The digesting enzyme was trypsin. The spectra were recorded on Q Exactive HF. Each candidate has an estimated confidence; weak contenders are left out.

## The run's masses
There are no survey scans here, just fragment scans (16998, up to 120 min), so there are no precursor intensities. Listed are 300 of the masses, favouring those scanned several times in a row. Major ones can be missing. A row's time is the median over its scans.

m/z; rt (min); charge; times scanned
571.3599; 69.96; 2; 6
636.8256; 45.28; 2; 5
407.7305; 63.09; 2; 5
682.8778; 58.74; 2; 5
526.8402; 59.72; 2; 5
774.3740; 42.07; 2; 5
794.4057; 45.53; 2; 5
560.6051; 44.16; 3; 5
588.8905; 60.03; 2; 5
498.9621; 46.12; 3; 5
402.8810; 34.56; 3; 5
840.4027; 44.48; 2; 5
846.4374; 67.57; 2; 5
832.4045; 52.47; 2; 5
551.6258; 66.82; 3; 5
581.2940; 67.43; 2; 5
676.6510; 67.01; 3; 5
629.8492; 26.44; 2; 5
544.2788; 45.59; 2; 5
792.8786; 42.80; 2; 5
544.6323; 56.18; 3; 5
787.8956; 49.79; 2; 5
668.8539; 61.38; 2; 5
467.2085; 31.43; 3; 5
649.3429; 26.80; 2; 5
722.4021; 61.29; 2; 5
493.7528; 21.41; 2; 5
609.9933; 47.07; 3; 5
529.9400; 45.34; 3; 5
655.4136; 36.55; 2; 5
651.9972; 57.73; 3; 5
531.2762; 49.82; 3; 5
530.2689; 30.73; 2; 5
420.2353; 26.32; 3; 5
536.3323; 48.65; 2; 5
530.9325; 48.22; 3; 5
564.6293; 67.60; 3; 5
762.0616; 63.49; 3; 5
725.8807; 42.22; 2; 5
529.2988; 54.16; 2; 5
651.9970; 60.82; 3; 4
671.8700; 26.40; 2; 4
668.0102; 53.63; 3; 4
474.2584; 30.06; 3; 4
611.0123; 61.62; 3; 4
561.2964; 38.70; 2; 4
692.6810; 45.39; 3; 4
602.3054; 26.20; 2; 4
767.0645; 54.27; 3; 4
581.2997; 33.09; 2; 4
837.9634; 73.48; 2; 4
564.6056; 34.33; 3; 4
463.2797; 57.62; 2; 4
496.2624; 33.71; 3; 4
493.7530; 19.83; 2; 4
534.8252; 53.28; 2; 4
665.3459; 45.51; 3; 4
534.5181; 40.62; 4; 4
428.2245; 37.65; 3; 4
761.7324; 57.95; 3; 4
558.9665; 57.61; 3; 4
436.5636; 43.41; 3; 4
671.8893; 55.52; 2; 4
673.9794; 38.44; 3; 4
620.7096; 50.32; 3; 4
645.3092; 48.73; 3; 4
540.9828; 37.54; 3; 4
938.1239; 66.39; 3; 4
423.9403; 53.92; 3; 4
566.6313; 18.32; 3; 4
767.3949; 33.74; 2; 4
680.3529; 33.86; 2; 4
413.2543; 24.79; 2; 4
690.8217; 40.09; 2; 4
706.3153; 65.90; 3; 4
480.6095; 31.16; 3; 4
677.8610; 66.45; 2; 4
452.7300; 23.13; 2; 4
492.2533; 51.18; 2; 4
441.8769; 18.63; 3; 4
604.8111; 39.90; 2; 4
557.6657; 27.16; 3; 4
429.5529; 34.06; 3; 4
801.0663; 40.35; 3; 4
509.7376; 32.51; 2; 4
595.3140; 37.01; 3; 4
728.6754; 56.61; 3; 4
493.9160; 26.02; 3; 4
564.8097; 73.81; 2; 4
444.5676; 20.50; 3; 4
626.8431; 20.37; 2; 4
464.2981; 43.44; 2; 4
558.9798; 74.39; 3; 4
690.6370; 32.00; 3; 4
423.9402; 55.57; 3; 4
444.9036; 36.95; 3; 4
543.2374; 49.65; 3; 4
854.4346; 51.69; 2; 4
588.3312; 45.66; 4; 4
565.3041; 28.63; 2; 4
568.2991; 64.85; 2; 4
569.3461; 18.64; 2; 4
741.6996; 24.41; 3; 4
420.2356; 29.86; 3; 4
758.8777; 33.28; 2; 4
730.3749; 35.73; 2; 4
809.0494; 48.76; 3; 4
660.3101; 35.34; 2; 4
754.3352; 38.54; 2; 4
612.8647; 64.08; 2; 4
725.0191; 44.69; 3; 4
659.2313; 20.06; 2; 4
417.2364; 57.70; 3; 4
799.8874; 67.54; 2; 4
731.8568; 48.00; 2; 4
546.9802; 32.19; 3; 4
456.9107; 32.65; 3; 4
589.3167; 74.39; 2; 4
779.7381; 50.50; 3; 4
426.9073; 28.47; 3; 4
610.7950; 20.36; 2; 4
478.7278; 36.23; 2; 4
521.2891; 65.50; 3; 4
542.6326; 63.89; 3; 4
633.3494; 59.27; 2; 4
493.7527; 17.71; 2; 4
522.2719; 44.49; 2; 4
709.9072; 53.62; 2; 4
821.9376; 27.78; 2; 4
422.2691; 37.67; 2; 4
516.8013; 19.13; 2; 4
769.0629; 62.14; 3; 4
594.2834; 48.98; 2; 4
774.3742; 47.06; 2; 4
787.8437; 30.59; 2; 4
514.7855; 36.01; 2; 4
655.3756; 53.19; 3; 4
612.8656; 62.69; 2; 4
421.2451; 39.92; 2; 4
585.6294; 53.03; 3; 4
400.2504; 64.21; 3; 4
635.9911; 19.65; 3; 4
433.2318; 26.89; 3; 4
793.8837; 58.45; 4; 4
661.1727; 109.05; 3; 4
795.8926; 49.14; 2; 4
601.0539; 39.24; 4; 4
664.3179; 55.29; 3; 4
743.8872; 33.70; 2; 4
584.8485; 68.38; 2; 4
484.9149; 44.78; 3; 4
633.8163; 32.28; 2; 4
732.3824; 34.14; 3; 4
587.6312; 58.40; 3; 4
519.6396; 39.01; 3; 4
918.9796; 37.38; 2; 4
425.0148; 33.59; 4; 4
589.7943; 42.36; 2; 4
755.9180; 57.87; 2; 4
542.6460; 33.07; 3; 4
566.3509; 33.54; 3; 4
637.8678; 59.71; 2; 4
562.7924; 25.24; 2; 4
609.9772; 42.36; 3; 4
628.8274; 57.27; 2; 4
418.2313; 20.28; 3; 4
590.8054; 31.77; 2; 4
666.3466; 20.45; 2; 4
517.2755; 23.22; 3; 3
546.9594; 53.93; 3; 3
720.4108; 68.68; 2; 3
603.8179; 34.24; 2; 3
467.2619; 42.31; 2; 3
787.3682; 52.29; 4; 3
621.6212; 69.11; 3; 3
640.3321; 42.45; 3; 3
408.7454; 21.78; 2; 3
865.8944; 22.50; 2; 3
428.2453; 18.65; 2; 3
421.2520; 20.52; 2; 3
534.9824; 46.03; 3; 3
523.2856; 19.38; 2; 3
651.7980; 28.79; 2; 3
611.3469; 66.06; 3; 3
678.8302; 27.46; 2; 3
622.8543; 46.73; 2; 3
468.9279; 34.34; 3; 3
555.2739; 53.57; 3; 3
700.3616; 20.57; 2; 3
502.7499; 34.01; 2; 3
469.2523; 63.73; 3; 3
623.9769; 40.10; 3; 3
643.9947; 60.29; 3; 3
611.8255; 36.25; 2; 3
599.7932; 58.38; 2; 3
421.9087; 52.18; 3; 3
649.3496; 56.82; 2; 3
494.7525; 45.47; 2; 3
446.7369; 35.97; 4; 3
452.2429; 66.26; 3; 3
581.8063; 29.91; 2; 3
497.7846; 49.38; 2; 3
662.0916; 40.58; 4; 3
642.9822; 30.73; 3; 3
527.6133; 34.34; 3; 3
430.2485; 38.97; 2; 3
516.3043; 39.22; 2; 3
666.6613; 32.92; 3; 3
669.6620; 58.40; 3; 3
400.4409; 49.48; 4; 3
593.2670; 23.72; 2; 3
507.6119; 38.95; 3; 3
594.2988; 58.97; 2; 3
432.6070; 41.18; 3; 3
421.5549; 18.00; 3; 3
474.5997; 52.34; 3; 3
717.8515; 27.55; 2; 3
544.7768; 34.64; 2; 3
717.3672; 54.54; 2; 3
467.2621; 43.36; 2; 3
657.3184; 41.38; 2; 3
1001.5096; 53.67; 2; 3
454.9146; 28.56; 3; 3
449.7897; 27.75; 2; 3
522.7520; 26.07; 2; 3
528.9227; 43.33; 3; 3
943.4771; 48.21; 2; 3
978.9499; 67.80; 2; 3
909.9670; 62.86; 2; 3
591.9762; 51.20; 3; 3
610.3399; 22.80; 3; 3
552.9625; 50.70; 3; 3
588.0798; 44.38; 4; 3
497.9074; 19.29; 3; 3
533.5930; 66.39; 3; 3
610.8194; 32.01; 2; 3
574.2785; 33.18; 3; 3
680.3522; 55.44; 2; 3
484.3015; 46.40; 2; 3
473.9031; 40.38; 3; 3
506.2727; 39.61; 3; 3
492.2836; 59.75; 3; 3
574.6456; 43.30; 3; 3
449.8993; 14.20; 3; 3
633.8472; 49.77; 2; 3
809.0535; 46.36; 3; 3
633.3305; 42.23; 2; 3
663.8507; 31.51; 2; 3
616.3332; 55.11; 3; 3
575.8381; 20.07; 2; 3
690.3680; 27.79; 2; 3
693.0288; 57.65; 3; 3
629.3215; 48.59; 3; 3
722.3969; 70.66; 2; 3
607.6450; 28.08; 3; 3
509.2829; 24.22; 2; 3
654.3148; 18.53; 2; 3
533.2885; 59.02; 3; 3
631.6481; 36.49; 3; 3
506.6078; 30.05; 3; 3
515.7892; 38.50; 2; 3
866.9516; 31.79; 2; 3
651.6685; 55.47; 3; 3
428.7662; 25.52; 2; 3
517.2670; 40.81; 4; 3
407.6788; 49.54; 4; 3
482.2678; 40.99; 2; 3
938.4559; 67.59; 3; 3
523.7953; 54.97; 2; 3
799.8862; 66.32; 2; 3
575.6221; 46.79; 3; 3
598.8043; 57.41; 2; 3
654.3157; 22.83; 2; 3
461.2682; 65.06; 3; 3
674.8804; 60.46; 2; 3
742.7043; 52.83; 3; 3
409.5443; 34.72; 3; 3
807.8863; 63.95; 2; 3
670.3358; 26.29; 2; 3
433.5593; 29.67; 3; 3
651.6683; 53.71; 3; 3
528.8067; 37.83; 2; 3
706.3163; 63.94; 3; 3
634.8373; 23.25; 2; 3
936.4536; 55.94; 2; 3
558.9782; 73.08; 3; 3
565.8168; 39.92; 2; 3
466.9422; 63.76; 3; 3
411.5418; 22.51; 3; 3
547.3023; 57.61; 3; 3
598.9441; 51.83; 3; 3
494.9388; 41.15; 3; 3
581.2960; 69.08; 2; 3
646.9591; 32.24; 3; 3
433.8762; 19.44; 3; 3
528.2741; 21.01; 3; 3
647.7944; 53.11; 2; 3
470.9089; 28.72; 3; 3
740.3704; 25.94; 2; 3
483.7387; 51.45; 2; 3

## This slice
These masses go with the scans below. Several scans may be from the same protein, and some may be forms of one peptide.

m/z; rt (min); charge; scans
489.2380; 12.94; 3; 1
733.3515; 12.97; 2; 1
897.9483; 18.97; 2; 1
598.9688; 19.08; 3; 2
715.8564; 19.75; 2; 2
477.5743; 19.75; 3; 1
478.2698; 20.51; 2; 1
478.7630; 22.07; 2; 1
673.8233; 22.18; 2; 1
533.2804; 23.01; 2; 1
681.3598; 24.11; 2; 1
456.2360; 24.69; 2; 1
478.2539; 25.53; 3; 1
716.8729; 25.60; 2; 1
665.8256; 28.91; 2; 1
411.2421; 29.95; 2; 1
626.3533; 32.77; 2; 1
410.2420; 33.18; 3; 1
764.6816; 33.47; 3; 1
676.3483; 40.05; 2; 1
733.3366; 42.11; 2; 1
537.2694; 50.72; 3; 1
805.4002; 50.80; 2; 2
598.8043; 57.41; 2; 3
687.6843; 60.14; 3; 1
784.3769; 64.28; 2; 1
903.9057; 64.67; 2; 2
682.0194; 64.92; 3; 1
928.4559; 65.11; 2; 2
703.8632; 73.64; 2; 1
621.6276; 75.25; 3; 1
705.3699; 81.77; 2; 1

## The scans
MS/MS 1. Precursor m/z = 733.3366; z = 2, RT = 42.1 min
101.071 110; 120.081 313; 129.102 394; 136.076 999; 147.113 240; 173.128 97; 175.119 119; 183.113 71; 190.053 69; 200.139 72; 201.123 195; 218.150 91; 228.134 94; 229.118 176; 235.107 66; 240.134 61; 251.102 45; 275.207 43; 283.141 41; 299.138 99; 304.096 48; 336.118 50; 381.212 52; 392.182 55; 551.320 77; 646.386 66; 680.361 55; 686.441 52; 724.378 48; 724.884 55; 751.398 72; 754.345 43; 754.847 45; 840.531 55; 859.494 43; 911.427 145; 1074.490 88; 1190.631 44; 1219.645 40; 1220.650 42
Peak labels:
147.113 → y1 +K
218.150 → y2 +A
381.212 → y3 +Y
551.320 → y5 +GL
680.361 → y6 +E
751.398 → y7 +A
911.427 → y8 +C[+57.0215]
1074.490 → y9 +Y
229.118 → b2 +ID
392.182 → b3 +Y
129.102 → y1-H2O
200.139 → y2-H2O
201.123 → a2
235.107 → int. YA
136.076 → imm(Y)
Candidate: IDYYC[+57.0215]AEGLYAK
ID confidence: confident, 99%

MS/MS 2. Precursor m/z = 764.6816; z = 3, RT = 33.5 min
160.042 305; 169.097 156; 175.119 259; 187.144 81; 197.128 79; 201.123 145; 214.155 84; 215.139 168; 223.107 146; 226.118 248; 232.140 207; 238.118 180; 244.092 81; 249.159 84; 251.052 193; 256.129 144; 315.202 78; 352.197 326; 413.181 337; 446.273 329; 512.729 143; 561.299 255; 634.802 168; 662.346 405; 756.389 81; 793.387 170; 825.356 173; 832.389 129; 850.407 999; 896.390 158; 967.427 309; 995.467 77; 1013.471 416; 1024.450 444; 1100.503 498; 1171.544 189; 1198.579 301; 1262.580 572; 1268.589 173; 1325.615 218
Peak labels:
175.119 → y1 +R
232.140 → y2 +G
446.273 → y4 +TL
561.299 → y5 +D
662.346 → y6 +T
793.387 → y7 +M
850.407 → y8 +G
1013.471 → y9 +Y
1100.503 → y10 +S
1171.544 → y11 +A
1268.589 → y12 +P
634.802 → y12++
1325.615 → y13 +G
215.139 → b2 +TL
352.197 → b3 +H
825.356 → b7
413.181 → b7++
896.390 → b8 +A
967.427 → b9 +A
1024.450 → b10 +G
512.729 → b10++
995.467 → y9-H2O
197.128 → b2-H2O
832.389 → b8-CH4SO
187.144 → a2
169.097 → int. PA
226.118 → int. AGP
238.118 → int. PAS-H2O
256.129 → int. PAS
Candidate: TLHPDNM[+15.9949]AAGPASYGMTDTLGR
ID confidence: confident, 99%

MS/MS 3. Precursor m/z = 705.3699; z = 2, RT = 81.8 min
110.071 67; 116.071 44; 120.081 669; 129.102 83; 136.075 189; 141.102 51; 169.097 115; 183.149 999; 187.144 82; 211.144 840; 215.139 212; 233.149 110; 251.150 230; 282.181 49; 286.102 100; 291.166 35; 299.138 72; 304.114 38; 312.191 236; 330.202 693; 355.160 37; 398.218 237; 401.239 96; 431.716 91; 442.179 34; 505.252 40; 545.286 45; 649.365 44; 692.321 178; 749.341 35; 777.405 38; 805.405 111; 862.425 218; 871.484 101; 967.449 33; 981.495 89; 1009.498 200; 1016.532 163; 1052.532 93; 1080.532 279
Peak labels:
233.149 → y2 +LT
330.202 → y3 +P
401.239 → y4 +A
251.150 → b2 +LH
398.218 → b3 +F
545.286 → b4 +F
692.321 → b5 +M[+15.9949]
805.405 → b6 +I
862.425 → b7 +G
431.716 → b7++
1009.498 → b8 +F
505.252 → b8++
1080.532 → b9 +A
215.139 → y2-H2O
312.191 → y3-H2O
1016.532 → b9-CH4SO
777.405 → a6
981.495 → a8
1052.532 → a9
141.102 → int. AP-CO
169.097 → int. AP
183.149 → int. PL-CO
211.144 → int. PL
282.181 → int. APL
442.179 → int. FFM[+15.9949]
110.071 → imm(H)
120.081 → imm(F)
Candidate: LHFFM[+15.9949]IGFAPLT
ID confidence: confident, 99%

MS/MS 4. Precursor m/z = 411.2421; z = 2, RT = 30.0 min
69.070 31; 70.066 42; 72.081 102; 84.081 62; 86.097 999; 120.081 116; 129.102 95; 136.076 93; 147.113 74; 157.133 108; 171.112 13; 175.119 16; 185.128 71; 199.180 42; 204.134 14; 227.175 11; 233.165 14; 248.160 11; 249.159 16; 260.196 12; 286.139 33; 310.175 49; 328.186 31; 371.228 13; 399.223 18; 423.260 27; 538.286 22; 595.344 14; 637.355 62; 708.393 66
Peak labels:
147.113 → y1 +K
260.196 → y2 +L
423.260 → y3 +Y
538.286 → y4 +D
637.355 → y5 +V
708.393 → y6 +A
185.128 → b2 +LA
399.223 → b4 +VD
129.102 → y1-H2O
310.175 → y5-H2O++
157.133 → a2
371.228 → a4
171.112 → int. AV
286.139 → int. AVD
72.081 → imm(V)
84.081 → imm(K-NH3)
86.097 → imm(L/I)
136.076 → imm(Y)
Candidate: LAVDYLK
ID confidence: unlikely, 30%
Other candidates: IAVDYLK (unlikely, 30%); LAVDYIK (unlikely, 30%)

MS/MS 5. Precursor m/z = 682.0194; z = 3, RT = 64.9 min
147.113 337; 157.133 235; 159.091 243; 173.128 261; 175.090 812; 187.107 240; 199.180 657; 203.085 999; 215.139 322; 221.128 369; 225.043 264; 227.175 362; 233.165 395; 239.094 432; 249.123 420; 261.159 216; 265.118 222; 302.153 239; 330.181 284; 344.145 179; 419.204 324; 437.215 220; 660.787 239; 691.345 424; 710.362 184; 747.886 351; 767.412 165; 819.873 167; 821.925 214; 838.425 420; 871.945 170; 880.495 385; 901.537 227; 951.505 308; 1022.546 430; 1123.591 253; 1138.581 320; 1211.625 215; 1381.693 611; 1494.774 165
Peak labels:
710.362 → y5
838.425 → y6 +Q
951.505 → y7 +I
1022.546 → y8 +A
1123.591 → y9 +T
1381.693 → y12 +GNS
691.345 → y12++
1494.774 → y13 +I
747.886 → y13++
871.945 → y15++ +TF
203.085 → b2 +MA
302.153 → b3 +V
175.090 → a2
221.128 → int. TF-CO
233.165 → int. FI-CO
249.123 → int. TF
261.159 → int. FI
Candidate: MAVTFIGNSTAIQEMFKR
ID confidence: confident, 99%

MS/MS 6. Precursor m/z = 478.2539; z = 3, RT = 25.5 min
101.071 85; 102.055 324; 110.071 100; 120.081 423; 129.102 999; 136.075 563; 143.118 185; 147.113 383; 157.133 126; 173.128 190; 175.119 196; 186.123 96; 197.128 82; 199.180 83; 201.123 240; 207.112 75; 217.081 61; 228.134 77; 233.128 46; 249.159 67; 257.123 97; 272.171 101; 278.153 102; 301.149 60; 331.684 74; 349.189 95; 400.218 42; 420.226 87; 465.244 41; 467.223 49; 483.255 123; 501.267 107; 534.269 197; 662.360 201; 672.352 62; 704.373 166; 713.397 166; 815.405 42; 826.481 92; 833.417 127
Peak labels:
147.113 → y1 +K
278.153 → y2 +M
349.189 → y3 +A
420.226 → y4 +A
534.269 → y5 +N
704.373 → y7 +GI
833.417 → y8 +E
186.123 → b2 +GK
301.149 → b3 +D
400.218 → b4 +V
501.267 → b5 +T
129.102 → y1-H2O
815.405 → y8-H2O
483.255 → b5-H2O
257.123 → int. NAA
102.055 → imm(E)
Candidate: GKDVTVEGINAAMK
ID confidence: confident, 99%

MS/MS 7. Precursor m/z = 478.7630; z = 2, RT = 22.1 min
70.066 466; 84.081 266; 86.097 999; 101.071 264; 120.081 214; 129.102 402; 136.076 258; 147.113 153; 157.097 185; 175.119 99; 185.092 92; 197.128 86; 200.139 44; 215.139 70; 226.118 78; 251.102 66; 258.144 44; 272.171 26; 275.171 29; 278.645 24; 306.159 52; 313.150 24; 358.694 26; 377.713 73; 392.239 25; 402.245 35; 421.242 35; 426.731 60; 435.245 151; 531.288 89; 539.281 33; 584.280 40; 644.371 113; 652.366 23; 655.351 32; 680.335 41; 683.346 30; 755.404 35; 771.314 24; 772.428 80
Peak labels:
175.119 → y1 +R
402.245 → y3 +NL
531.288 → y4 +E
644.371 → y5 +L
772.428 → y6 +Q
435.245 → y7++ +P
185.092 → b2 +SP
313.150 → b3 +Q
755.404 → y6-NH3
377.713 → y6-H2O++
426.731 → y7-NH3++
157.097 → a2
226.118 → int. PQ
70.066 → imm(P)
86.097 → imm(L/I)
101.071 → imm(Q)
Candidate: SPQLENLR
ID confidence: probable, 85%

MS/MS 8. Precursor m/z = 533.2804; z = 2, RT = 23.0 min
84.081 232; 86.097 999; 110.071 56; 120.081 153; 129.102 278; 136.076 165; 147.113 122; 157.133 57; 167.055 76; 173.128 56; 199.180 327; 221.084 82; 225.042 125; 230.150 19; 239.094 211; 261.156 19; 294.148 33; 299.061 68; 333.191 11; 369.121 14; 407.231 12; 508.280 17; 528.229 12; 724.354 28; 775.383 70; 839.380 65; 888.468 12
Peak labels:
147.113 → y1 +K
724.354 → y6
839.380 → y7 +D
129.102 → y1-H2O
199.180 → a2
84.081 → imm(K-NH3)
86.097 → imm(L/I)
136.076 → imm(Y)
Candidate: LLDYN[+0.9840]TTPK
ID confidence: unlikely, 35%
Other candidates: IISESEIM[+15.9949]K (unlikely, 15%)

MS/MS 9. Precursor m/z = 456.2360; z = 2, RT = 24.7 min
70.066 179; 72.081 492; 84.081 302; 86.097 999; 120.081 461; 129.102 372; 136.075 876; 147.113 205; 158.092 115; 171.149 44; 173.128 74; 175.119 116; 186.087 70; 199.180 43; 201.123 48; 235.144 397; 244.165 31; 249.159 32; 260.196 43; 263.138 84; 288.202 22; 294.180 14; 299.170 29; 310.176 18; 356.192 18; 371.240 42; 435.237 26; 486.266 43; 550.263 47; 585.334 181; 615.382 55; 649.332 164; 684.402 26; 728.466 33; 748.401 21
Peak labels:
175.119 → y1 +R
288.202 → y2 +I
435.237 → y3 +M[+15.9949]
550.263 → y4 +D
649.332 → y5 +V
748.401 → y6 +V
263.138 → b2 +YV
158.092 → y1-NH3
371.240 → y3-CH4SO
486.266 → y4-CH4SO
585.334 → y5-CH4SO
684.402 → y6-CH4SO
235.144 → a2
72.081 → imm(V)
86.097 → imm(L/I)
136.075 → imm(Y)
Candidate: YVVDM[+15.9949]IR
ID confidence: probable, 95%

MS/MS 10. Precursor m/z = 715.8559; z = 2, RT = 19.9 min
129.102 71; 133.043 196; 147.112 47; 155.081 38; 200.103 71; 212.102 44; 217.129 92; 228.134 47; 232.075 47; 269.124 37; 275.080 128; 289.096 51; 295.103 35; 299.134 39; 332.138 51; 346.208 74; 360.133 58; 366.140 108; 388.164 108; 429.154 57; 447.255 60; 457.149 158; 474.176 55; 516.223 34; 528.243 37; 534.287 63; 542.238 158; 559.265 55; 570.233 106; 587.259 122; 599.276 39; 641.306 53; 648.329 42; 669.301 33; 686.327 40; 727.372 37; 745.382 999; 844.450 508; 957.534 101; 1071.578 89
Peak labels:
147.112 → y1 +K
346.208 → y4 +GAA
447.255 → y5 +T
534.287 → y6 +S
648.329 → y7 +N
745.382 → y8 +P
844.450 → y9 +V
957.534 → y10 +I
1071.578 → y11 +N
200.103 → b3 +AGA
360.133 → b4 +C[+57.0215]
474.176 → b5 +N
587.259 → b6 +I
686.327 → b7 +V
129.102 → y1-H2O
727.372 → y8-H2O
457.149 → b5-NH3
570.233 → b6-NH3
669.301 → b7-NH3
332.138 → a4
559.265 → a6
212.102 → int. PN
228.134 → int. NI
232.075 → int. AC[+57.0215]
275.080 → int. C[+57.0215]N
289.096 → int. GAC[+57.0215]
299.134 → int. PNS
388.164 → int. C[+57.0215]NI
528.243 → int. PNSTGA
133.043 → imm(C(cam))
Candidate: AGAC[+57.0215]NIVPNSTGAAK
ID confidence: confident, 99%

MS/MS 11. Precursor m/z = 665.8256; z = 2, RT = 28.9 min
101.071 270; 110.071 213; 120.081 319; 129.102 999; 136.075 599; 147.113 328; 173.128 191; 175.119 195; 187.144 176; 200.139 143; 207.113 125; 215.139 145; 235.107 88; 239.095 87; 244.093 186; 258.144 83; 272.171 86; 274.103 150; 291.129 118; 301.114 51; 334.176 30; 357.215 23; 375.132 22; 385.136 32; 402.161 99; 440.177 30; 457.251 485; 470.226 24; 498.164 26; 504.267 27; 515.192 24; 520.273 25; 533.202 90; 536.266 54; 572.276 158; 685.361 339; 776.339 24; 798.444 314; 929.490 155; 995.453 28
Peak labels:
175.119 → y1 +R
457.251 → y4 +GPQ
572.276 → y5 +D
685.361 → y6 +L
798.444 → y7 +I
929.490 → y8 +M
274.103 → b3 +TGD
402.161 → b4 +Q
533.202 → b5 +M
334.176 → y6-H2O++
520.273 → y9-H2O++
385.136 → b4-NH3
515.192 → b5-H2O
301.114 → int. GDQ
375.132 → int. DQM
101.071 → imm(Q)
Candidate: TGDQMILDGPQR
ID confidence: confident, 99%

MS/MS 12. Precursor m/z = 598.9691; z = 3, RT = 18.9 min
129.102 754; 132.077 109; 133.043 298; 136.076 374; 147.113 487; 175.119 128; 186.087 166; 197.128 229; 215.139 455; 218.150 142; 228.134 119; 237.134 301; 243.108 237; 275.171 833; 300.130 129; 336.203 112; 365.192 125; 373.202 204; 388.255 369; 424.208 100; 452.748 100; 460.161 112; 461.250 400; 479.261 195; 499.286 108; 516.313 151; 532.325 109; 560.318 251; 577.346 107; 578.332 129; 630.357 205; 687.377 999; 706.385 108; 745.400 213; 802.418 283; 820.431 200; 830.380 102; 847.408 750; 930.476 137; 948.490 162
Peak labels:
147.113 → y1 +K
218.150 → y2 +A
275.171 → y3 +G
388.255 → y4 +I
516.313 → y5 +Q
630.357 → y6 +N
687.377 → y7 +G
847.408 → y8 +C[+57.0215]
424.208 → y8++
479.261 → b4
578.332 → b5 +V
706.385 → b6 +Q
820.431 → b8 +GG
948.490 → b9 +Q
129.102 → y1-H2O
499.286 → y5-NH3
830.380 → y8-NH3
461.250 → b4-H2O
560.318 → b5-H2O
745.400 → b7-H2O
373.202 → b7-H2O++
802.418 → b8-H2O
930.476 → b9-H2O
215.139 → a2
186.087 → int. QG
228.134 → int. VQ
237.134 → int. VH
243.108 → int. NQ
300.130 → int. GNQ
336.203 → int. VHV
365.192 → int. HVQ
460.161 → int. QC[+57.0215]GN
133.043 → imm(C(cam))
Candidate: EIVHVQGGQC[+57.0215]GNQIGAK
ID confidence: confident, 99%

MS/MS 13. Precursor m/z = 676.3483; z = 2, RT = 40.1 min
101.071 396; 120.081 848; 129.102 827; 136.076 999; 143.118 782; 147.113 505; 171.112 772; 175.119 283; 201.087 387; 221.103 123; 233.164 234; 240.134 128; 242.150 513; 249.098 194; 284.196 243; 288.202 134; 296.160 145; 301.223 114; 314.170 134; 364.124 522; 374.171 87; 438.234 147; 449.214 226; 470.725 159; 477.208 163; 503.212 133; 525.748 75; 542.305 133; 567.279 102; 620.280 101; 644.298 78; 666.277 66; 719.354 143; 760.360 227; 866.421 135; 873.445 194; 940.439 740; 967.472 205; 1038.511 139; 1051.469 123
Peak labels:
147.113 → y1 +K
438.234 → y3 +YQ
567.279 → y4 +E
940.439 → y7 +PFE
470.725 → y7++
171.112 → b2 +AV
284.196 → b3 +L
129.102 → y1-H2O
1051.469 → y8-NH3
525.748 → y8-H2O++
143.118 → a2
242.150 → int. LQ
374.171 → int. PFE
503.212 → int. PFEE
666.277 → int. PFEEY
101.071 → imm(Q)
120.081 → imm(F)
136.076 → imm(Y)
Candidate: AVLQPFEEYQK
ID confidence: confident, 99%

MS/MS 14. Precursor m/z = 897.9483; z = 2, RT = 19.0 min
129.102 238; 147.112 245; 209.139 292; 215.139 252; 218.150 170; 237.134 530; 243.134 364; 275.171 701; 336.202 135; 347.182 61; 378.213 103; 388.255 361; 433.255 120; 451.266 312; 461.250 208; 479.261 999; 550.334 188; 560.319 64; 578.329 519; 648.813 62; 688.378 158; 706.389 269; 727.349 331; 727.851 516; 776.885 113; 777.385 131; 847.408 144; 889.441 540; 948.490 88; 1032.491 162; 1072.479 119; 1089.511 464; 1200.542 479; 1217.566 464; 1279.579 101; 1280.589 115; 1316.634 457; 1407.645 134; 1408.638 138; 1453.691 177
Same neutral mass as scan 12, at another charge and at about the same time. The peaks in common include that scan's b5, b6, b9, y1, y2, y3, y4 and y8.
Peak labels:
147.112 → y1 +K
218.150 → y2 +A
275.171 → y3 +G
388.255 → y4 +I
847.408 → y8
1032.491 → y10 +GQ
1089.511 → y11 +G
1217.566 → y12 +Q
1316.634 → y13 +V
1453.691 → y14 +H
727.349 → y14++
776.885 → y15++ +V
243.134 → b2 +EI
479.261 → b4 +VH
578.329 → b5 +V
706.389 → b6 +Q
948.490 → b9 +GGQ
1279.579 → b12 +C[+57.0215]GN
1407.645 → b13 +Q
129.102 → y1-H2O
1072.479 → y11-NH3
1200.542 → y12-NH3
461.250 → b4-H2O
560.319 → b5-H2O
688.378 → b6-H2O
215.139 → a2
451.266 → a4
550.334 → a5
889.441 → p-NH3++
209.139 → int. VH-CO
237.134 → int. VH
336.202 → int. VHV
727.851 → y14++ isotope
777.385 → y15++ isotope
1280.589 → b12 isotope
1408.638 → b13 isotope
Candidate: EIVHVQGGQC[+57.0215]GNQIGAK
ID confidence: confident, 99%

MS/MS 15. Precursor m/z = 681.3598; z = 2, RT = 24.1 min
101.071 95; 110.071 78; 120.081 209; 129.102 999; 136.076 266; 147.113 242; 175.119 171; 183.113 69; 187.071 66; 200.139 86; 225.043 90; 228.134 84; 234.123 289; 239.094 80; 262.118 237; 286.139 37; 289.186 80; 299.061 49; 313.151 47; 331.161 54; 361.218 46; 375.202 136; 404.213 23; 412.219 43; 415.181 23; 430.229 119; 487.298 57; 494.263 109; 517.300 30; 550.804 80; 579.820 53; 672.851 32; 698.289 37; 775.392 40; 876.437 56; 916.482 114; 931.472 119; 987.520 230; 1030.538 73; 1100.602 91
Peak labels:
147.113 → y1 +K
289.186 → y3 +AA
404.213 → y4 +D
517.300 → y5 +L
931.472 → y9
1030.538 → y10 +V
579.820 → y11++ +K
331.161 → b3 +SDK
430.229 → b4 +V
129.102 → y1-H2O
200.139 → y2-H2O
313.151 → b3-H2O
412.219 → b4-H2O
Candidate: SDKVDAEVLDAAK isolated at M+1
ID confidence: probable, 90%
Another precursor seems to contribute: NFLAGEKDNVVR, charge 2, m/z 681.36; its peaks: y1 175.119, b2 262.118, b3 375.202, y4 487.298, y8 916.482, y9 987.520, y10 1100.602

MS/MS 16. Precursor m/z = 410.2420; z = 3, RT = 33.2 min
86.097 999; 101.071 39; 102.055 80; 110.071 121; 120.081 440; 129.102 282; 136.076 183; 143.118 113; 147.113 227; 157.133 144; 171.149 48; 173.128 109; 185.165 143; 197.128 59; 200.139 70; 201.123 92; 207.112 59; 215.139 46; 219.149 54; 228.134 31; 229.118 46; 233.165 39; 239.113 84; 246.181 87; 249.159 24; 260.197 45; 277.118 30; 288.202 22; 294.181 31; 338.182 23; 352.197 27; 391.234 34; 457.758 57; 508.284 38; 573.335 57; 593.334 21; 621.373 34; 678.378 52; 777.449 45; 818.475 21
Peak labels:
147.113 → y1 +K
294.181 → y2 +F
777.449 → y7
457.758 → y8++ +H
508.284 → y9++ +T
621.373 → b6
129.102 → y1-H2O
185.165 → a2
197.128 → int. LT-H2O
215.139 → int. LT
228.134 → int. IGG
239.113 → int. TH
352.197 → int. LTH
86.097 → imm(L/I)
101.071 → imm(Q)
110.071 → imm(H)
120.081 → imm(F)
Candidate: VLTHIGGQKFK isolated at M+1
ID confidence: possible, 60%

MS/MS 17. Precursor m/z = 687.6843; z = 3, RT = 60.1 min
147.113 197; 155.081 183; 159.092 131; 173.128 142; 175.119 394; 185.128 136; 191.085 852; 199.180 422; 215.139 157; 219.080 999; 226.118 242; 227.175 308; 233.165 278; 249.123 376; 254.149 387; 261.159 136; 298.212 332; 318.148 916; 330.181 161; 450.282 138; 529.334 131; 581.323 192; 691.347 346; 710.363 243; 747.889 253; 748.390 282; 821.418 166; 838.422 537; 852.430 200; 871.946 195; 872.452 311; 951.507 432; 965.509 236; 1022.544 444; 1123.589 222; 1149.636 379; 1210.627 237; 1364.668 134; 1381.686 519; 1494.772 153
Peak labels:
175.119 → y1 +R
450.282 → y3 +FK
581.323 → y4 +M
710.363 → y5 +E
838.422 → y6 +Q
951.507 → y7 +I
1022.544 → y8 +A
1123.589 → y9 +T
1210.627 → y10 +S
1381.686 → y12 +GN
691.347 → y12++
1494.772 → y13 +I
747.889 → y13++
821.418 → y14++ +F
871.946 → y15++ +T
219.080 → b2 +M[+15.9949]A
318.148 → b3 +V
1364.668 → y12-NH3
155.081 → b2-CH4SO
254.149 → b3-CH4SO
191.085 → a2
185.128 → int. AI
233.165 → int. FI-CO
249.123 → int. TF
261.159 → int. FI
748.390 → y13++ isotope
872.452 → y15++ isotope
Candidate: M[+15.9949]AVTFIGNSTAIQEMFKR isolated at M+1
ID confidence: likely, 80%
Other candidates: MSVTFIGNSTAIQEMFKR isolated at M+1 (unlikely, 15%)

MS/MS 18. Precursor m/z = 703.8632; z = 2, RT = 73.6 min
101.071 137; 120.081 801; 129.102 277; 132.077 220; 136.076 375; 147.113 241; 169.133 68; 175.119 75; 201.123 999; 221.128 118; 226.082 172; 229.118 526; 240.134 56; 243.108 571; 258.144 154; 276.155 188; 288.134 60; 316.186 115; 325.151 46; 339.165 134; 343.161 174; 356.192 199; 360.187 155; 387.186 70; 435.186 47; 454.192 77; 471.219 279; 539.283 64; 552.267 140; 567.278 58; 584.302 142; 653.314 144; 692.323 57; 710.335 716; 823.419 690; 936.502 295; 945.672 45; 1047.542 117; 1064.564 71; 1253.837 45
Peak labels:
147.113 → y1 +K
653.314 → y5
710.335 → y6 +G
823.419 → y7 +L
936.502 → y8 +L
1064.564 → y9 +Q
229.118 → b2 +DI
343.161 → b3 +N
471.219 → b4 +Q
584.302 → b5 +L
129.102 → y1-H2O
692.323 → y6-H2O
1047.542 → y9-NH3
325.151 → b3-H2O
454.192 → b4-NH3
567.278 → b5-NH3
201.123 → a2
243.108 → int. NQ
356.192 → int. INQ
101.071 → imm(Q)
136.076 → imm(Y)
Candidate: DINQLLGYNQTK
ID confidence: probable, 90%

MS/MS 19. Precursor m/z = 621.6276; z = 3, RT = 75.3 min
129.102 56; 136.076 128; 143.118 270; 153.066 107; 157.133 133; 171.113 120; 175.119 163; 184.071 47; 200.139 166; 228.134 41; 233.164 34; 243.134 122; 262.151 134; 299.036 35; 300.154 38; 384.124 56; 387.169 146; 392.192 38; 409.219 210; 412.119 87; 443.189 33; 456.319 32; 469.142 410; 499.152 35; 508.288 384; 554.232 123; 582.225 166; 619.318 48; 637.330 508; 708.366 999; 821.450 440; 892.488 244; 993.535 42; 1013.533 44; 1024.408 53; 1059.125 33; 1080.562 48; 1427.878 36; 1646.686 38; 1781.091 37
Peak labels:
175.119 → y1 +R
262.151 → y2 +S
409.219 → y3 +F
508.288 → y4 +V
637.330 → y5 +E
708.366 → y6 +A
821.450 → y7 +I
892.488 → y8 +A
993.535 → y9 +T
1080.562 → y10 +S
171.113 → b2 +AV
469.142 → b4 +C[+47.9847]M[+15.9949]
582.225 → b5 +I
392.192 → y3-NH3
619.318 → y5-H2O
1024.408 → b10-H2O
143.118 → a2
554.232 → a5
299.036 → int. C[+47.9847]M[+15.9949]
300.154 → int. AEV
412.119 → int. C[+47.9847]M[+15.9949]I
499.152 → int. C[+47.9847]M[+15.9949]IS
Candidate: AVC[+47.9847]M[+15.9949]ISNSTAIAEVFSR
ID confidence: probable, 90%

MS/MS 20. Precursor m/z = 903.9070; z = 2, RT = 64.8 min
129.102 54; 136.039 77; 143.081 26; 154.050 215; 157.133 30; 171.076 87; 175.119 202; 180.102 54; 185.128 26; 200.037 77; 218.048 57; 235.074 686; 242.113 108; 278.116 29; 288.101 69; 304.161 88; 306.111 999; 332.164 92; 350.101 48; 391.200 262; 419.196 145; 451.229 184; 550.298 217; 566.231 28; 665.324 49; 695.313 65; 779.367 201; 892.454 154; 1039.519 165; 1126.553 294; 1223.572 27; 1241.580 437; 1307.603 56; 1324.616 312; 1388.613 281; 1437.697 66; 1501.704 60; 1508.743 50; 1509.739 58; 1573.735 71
Peak labels:
175.119 → y1 +R
304.161 → y2 +E
451.229 → y3 +F
892.454 → y7
1039.519 → y8 +F
1126.553 → y9 +S
235.074 → b2 +SM[+15.9949]
350.101 → b3 +N[+0.9840]
171.076 → b2-CH4SO
288.101 → int. MSS-H2O
306.111 → int. MSS
332.164 → int. IMS
419.196 → int. IMSS
Candidate: SM[+15.9949]N[+0.9840]IMSSFVNDLFER
ID confidence: probable, 90%

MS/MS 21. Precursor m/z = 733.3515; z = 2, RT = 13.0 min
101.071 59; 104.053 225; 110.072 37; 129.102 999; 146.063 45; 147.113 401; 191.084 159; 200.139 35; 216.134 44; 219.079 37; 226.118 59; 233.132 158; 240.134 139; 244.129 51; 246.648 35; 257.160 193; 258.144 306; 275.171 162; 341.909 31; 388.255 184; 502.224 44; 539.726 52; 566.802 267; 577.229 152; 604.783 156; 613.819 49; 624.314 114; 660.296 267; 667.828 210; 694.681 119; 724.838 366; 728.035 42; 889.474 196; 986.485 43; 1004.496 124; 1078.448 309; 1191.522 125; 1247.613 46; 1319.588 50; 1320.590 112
Peak labels:
147.113 → y1 +K
275.171 → y2 +Q
388.255 → y3 +I
889.474 → y7
1004.496 → y8 +D
566.802 → y9++ +K
1247.613 → y10 +D
624.314 → y10++
667.828 → y11++ +S
219.079 → b2 +MS
577.229 → b5 +DKD
1078.448 → b9
539.726 → b9++
1191.522 → b10 +I
1319.588 → b11 +Q
660.296 → b11++
129.102 → y1-H2O
257.160 → y2-H2O
258.144 → y2-NH3
986.485 → y8-H2O
191.084 → a2
724.838 → p-NH3++
216.134 → int. DK-CO
244.129 → int. DK
502.224 → int. DTRE
101.071 → imm(Q)
104.053 → imm(M)
Candidate: MSDKDTREDIQK
ID confidence: confident, 99%

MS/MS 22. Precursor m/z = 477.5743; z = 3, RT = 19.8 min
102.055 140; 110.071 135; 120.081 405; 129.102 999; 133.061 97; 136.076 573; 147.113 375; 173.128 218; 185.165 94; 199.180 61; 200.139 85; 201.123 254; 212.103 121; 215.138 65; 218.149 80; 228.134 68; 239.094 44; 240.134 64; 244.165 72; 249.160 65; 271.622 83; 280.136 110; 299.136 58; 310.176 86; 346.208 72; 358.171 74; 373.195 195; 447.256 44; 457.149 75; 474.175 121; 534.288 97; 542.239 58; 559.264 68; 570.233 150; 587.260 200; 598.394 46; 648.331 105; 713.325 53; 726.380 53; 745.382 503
The same neutral mass as scan 10, in a different charge state and at about the same time. Shared peaks include scan 10's b5, b6, y1, y4, y5, y6, y7 and y8.
Peak labels:
147.113 → y1 +K
218.149 → y2 +A
346.208 → y4 +GA
447.256 → y5 +T
534.288 → y6 +S
648.331 → y7 +N
745.382 → y8 +P
373.195 → y8++
474.175 → b5
587.260 → b6 +I
129.102 → y1-H2O
200.139 → y2-H2O
201.123 → y2-NH3
457.149 → b5-NH3
570.233 → b6-NH3
559.264 → a6
299.136 → int. PNS
Candidate: AGAC[+57.0215]NIVPNSTGAAK
ID confidence: confident, 99%

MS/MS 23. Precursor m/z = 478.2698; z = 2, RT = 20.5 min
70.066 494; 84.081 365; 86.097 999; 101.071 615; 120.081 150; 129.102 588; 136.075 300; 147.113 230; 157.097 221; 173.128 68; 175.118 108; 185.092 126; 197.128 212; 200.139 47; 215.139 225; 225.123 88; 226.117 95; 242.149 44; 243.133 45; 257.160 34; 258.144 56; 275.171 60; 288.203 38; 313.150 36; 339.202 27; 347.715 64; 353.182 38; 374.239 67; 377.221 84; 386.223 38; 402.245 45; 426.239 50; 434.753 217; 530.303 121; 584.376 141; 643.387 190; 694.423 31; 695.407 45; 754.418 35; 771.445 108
Peak labels:
175.118 → y1 +R
288.203 → y2 +L
402.245 → y3 +N
530.303 → y4 +Q
643.387 → y5 +L
771.445 → y6 +Q
386.223 → y6++
434.753 → y7++ +P
185.092 → b2 +SP
313.150 → b3 +Q
754.418 → y6-NH3
157.097 → a2
226.117 → int. PQ
242.149 → int. QL
339.202 → int. PQL
70.066 → imm(P)
86.097 → imm(L/I)
101.071 → imm(Q)
Candidate: SPQLQNLR
ID confidence: confident, 99%

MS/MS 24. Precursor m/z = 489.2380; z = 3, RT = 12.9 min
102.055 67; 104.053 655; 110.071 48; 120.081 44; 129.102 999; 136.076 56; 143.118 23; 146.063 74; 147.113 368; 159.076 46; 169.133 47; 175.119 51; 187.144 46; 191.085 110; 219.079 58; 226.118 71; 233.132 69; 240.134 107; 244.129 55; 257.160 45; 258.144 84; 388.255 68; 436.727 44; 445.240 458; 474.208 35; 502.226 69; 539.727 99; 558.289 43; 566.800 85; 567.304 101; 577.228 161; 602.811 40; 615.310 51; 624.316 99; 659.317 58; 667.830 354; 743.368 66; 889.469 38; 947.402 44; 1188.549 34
The same neutral mass as scan 21, in a different charge state and at about the same time. Recurring here: that scan's b5, b9++, y1, y3, y7, y9++, y10++ and y11++.
Peak labels:
147.113 → y1 +K
388.255 → y3 +IQ
889.469 → y7
445.240 → y7++
566.800 → y9++ +KD
624.316 → y10++ +D
667.830 → y11++ +S
219.079 → b2 +MS
577.228 → b5 +DKD
539.727 → b9++
129.102 → y1-H2O
257.160 → y2-H2O
258.144 → y2-NH3
436.727 → y7-NH3++
558.289 → y9-NH3++
659.317 → y11-NH3++
191.085 → a2
244.129 → int. DK
502.226 → int. DTRE
102.055 → imm(E)
104.053 → imm(M)
567.304 → y9++ isotope
Candidate: MSDKDTREDIQK
ID confidence: confident, 99%

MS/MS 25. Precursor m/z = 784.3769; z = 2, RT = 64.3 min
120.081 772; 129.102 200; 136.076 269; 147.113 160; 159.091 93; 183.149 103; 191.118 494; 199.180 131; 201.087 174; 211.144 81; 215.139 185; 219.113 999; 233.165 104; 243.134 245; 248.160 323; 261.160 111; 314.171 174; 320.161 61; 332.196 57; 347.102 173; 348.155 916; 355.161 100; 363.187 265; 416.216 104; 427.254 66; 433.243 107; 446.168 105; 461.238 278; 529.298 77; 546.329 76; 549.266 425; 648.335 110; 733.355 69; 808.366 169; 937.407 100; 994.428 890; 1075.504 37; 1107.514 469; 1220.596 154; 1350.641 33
Peak labels:
147.113 → y1 +K
248.160 → y2 +T
363.187 → y3 +D
549.266 → y4 +W
648.335 → y5 +V
808.366 → y6 +C[+57.0215]
937.407 → y7 +E
994.428 → y8 +G
1107.514 → y9 +L
1220.596 → y10 +L
219.113 → b2 +FA
348.155 → b3 +E
461.238 → b4 +L
129.102 → y1-H2O
191.118 → a2
320.161 → a3
433.243 → a4
201.087 → int. AE
215.139 → int. EL-CO
243.134 → int. EL
314.171 → int. AEL
347.102 → int. GEC[+57.0215]
427.254 → int. AELL
446.168 → int. GEC[+57.0215]V
120.081 → imm(F)
159.091 → imm(W)
Candidate: FAELLGEC[+57.0215]VWDTK
ID confidence: confident, 99%

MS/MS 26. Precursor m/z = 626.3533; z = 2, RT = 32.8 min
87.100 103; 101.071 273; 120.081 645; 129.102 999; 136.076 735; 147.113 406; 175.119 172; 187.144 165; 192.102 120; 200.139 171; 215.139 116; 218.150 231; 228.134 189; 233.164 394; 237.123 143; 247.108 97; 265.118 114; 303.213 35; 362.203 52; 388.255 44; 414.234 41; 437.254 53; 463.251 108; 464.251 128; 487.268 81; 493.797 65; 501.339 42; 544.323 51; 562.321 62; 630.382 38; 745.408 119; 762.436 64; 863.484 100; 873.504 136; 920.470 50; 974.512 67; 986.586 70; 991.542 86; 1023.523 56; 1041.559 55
Peak labels:
147.113 → y1 +K
501.339 → y4 +QLL
630.382 → y5 +E
745.408 → y6 +D
873.504 → y7 +K
437.254 → y7++
215.139 → b2 +TL
129.102 → y1-H2O
187.144 → a2
101.071 → imm(Q)
136.076 → imm(Y)
Candidate: TLYKDEQLLK isolated at M+1
ID confidence: confident, 99%

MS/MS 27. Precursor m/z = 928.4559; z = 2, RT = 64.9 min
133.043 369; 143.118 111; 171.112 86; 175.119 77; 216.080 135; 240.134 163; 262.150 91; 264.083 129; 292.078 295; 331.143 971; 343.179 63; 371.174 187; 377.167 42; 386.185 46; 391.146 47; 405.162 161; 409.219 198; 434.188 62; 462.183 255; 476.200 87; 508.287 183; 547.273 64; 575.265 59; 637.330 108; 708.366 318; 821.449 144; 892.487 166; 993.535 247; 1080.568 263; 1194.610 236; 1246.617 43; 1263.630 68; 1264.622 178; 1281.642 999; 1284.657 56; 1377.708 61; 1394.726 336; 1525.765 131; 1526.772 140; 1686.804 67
Compared with scan 19, the neutral mass is about 6.96 Da lighter. Recurring here: that scan's y3, y4, y5, y6, y7, y8, y9 and y10. Shifted by that mass: that scan's b4 to 462.183, b5 to 575.265.
Peak labels:
175.119 → y1 +R
262.150 → y2 +S
409.219 → y3 +F
508.287 → y4 +V
637.330 → y5 +E
708.366 → y6 +A
821.449 → y7 +I
892.487 → y8 +A
993.535 → y9 +T
1080.568 → y10 +S
1194.610 → y11 +N
1281.642 → y12 +S
1394.726 → y13 +I
1525.765 → y14 +M
171.112 → b2 +AV
331.143 → b3 +C[+57.0215]
462.183 → b4 +M
575.265 → b5 +I
1263.630 → y12-H2O
1264.622 → y12-NH3
1377.708 → y13-NH3
143.118 → a2
434.188 → a4
547.273 → a5
264.083 → int. C[+57.0215]M-CO
292.078 → int. C[+57.0215]M
391.146 → int. VC[+57.0215]M
405.162 → int. C[+57.0215]MI
133.043 → imm(C(cam))
1526.772 → y14 isotope
Candidate: AVC[+57.0215]MISNSTAIAEVFSR
ID confidence: confident, 99%

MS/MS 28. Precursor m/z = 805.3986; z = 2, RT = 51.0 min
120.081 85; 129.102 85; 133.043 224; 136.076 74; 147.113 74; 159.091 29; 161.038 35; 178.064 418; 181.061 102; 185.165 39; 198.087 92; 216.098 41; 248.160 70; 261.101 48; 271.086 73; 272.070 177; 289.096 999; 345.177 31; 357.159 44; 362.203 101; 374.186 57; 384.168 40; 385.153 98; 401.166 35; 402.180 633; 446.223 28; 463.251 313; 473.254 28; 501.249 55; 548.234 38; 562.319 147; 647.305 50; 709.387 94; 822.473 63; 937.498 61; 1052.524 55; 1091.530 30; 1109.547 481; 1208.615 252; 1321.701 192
Peak labels:
147.113 → y1 +K
248.160 → y2 +T
362.203 → y3 +N
463.251 → y4 +T
562.319 → y5 +V
709.387 → y6 +F
822.473 → y7 +L
937.498 → y8 +D
1052.524 → y9 +D
1109.547 → y10 +G
1208.615 → y11 +V
1321.701 → y12 +L
289.096 → b2 +C[+57.0215]Q
402.180 → b3 +L
501.249 → b4 +V
129.102 → y1-H2O
345.177 → y3-NH3
446.223 → y4-NH3
1091.530 → y10-H2O
271.086 → b2-H2O
272.070 → b2-NH3
384.168 → b3-H2O
385.153 → b3-NH3
133.043 → a1
261.101 → a2
374.186 → a3
473.254 → a4
198.087 → int. TN-H2O
216.098 → int. TN
401.166 → int. GDDL
120.081 → imm(F)
Candidate: C[+57.0215]QLVGDDLFVTNTK
ID confidence: confident, 99%

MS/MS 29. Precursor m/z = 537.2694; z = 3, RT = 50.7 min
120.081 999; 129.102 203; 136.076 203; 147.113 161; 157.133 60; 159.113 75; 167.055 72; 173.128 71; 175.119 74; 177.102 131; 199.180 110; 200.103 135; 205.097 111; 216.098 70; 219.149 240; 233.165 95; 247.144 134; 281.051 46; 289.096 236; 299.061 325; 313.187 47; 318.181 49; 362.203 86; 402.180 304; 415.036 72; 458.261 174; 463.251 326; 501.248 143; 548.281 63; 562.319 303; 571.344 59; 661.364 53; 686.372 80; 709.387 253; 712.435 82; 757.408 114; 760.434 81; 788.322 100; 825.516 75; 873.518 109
Same neutral mass as scan 28, at another charge and at about the same time. Recurring here: that scan's b2, b3, b4, y1, y3, y4, y5 and y6.
Peak labels:
147.113 → y1 +K
362.203 → y3 +NT
463.251 → y4 +T
562.319 → y5 +V
709.387 → y6 +F
289.096 → b2 +C[+57.0215]Q
402.180 → b3 +L
501.248 → b4 +V
788.322 → b7 +GDD
129.102 → y1-H2O
216.098 → int. TN
219.149 → int. FV-CO
247.144 → int. FV
120.081 → imm(F)
Candidate: C[+57.0215]QLVGDDLFVTNTK
ID confidence: confident, 99%

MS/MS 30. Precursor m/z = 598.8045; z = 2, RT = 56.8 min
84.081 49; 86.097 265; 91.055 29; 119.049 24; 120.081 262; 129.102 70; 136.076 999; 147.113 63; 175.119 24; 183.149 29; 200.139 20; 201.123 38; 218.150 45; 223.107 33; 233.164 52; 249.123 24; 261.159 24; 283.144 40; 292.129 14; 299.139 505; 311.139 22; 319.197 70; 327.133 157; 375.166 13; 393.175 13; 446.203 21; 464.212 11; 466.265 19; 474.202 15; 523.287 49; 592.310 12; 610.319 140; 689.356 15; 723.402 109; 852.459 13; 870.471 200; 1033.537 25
Peak labels:
147.113 → y1 +K
218.150 → y2 +A
319.197 → y3 +T
466.265 → y4 +F
523.287 → y5 +G
610.319 → y6 +S
723.402 → y7 +L
870.471 → y8 +F
1033.537 → y9 +Y
327.133 → b2 +YY
474.202 → b3 +F
129.102 → y1-H2O
200.139 → y2-H2O
201.123 → y2-NH3
592.310 → y6-H2O
852.459 → y8-H2O
299.139 → a2
446.203 → a3
233.164 → int. FL-CO
249.123 → int. FT
261.159 → int. FL
283.144 → int. YF-CO
292.129 → int. SGF
311.139 → int. YF
393.175 → int. SGFT
84.081 → imm(K-NH3)
86.097 → imm(L/I)
120.081 → imm(F)
136.076 → imm(Y)
Candidate: YYFLSGFTAK
ID confidence: confident, 99%

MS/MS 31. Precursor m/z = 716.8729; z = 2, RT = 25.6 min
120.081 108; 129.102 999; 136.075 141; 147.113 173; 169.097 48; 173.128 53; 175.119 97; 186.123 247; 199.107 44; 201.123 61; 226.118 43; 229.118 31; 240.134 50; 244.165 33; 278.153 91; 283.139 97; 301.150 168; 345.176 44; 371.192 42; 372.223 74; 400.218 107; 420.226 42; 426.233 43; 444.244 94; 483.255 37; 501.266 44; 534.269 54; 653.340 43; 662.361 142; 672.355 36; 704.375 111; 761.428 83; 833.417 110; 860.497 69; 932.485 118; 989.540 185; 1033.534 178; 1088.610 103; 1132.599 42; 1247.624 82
The same neutral mass as scan 6, in a different charge state and at about the same time. Shared peaks include scan 6's b4, b5, y1, y2, y4, y5, y7 and y8.
Peak labels:
147.113 → y1 +K
278.153 → y2 +M
420.226 → y4 +AA
534.269 → y5 +N
704.375 → y7 +GI
833.417 → y8 +E
932.485 → y9 +V
1033.534 → y10 +T
1132.599 → y11 +V
1247.624 → y12 +D
186.123 → b2 +GK
301.150 → b3 +D
400.218 → b4 +V
501.266 → b5 +T
129.102 → y1-H2O
169.097 → b2-NH3
283.139 → b3-H2O
483.255 → b5-H2O
372.223 → a4
173.128 → int. VT-CO
201.123 → int. VT
229.118 → int. VE
444.244 → int. KDVT
Candidate: GKDVTVEGINAAMK
ID confidence: probable, 90%

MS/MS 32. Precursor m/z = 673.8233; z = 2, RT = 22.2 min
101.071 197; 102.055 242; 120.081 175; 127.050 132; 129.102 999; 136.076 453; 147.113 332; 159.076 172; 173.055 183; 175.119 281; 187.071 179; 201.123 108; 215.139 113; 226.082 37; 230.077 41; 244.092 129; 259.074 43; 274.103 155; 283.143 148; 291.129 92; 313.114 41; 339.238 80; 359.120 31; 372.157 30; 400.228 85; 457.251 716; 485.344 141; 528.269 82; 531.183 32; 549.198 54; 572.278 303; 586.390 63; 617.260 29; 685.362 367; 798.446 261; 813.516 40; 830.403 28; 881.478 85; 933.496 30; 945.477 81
Against scan 11, the neutral mass is about 16.00 Da heavier. Recurring here: that scan's b3, y1, y4, y5, y6 and y7. Moved by the same mass: that scan's b5 to 549.198, y8 to 945.477.
Peak labels:
175.119 → y1 +R
400.228 → y3 +PQ
457.251 → y4 +G
572.278 → y5 +D
685.362 → y6 +L
798.446 → y7 +I
945.477 → y8 +M[+15.9949]
159.076 → b2 +TG
274.103 → b3 +D
549.198 → b5 +QM[+15.9949]
881.478 → y8-CH4SO
528.269 → y9-H2O++
531.183 → b5-H2O
101.071 → imm(Q)
Candidate: TGDQM[+15.9949]ILDGPQR
ID confidence: confident, 99%

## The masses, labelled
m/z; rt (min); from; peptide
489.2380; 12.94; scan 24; MSDKDTREDIQK
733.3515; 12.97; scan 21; MSDKDTREDIQK
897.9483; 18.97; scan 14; EIVHVQGGQC[+57.0215]GNQIGAK
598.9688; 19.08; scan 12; EIVHVQGGQC[+57.0215]GNQIGAK
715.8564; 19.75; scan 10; AGAC[+57.0215]NIVPNSTGAAK
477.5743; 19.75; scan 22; AGAC[+57.0215]NIVPNSTGAAK
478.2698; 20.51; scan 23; SPQLQNLR
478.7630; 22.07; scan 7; SPQLENLR
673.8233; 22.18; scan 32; TGDQM[+15.9949]ILDGPQR
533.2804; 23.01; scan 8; LLDYN[+0.9840]TTPK (only a guess)
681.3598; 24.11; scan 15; SDKVDAEVLDAAK isolated at M+1
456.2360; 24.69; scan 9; YVVDM[+15.9949]IR
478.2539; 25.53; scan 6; GKDVTVEGINAAMK
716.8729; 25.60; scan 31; GKDVTVEGINAAMK
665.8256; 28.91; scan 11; TGDQMILDGPQR
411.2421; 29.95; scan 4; LAVDYLK (I or L uncertain)
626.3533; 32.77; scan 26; TLYKDEQLLK isolated at M+1
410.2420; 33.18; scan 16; VLTHIGGQKFK isolated at M+1 (uncertain)
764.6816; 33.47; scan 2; TLHPDNM[+15.9949]AAGPASYGMTDTLGR
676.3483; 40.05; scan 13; AVLQPFEEYQK
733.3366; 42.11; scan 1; IDYYC[+57.0215]AEGLYAK
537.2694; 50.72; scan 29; C[+57.0215]QLVGDDLFVTNTK
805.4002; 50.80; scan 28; C[+57.0215]QLVGDDLFVTNTK
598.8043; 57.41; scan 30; YYFLSGFTAK
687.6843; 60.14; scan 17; M[+15.9949]AVTFIGNSTAIQEMFKR isolated at M+1 (uncertain)
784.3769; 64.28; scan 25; FAELLGEC[+57.0215]VWDTK
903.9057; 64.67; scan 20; SM[+15.9949]N[+0.9840]IMSSFVNDLFER
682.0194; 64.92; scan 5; MAVTFIGNSTAIQEMFKR
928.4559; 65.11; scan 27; AVC[+57.0215]MISNSTAIAEVFSR
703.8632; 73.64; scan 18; DINQLLGYNQTK
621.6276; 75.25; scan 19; AVC[+47.9847]M[+15.9949]ISNSTAIAEVFSR
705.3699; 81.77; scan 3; LHFFM[+15.9949]IGFAPLT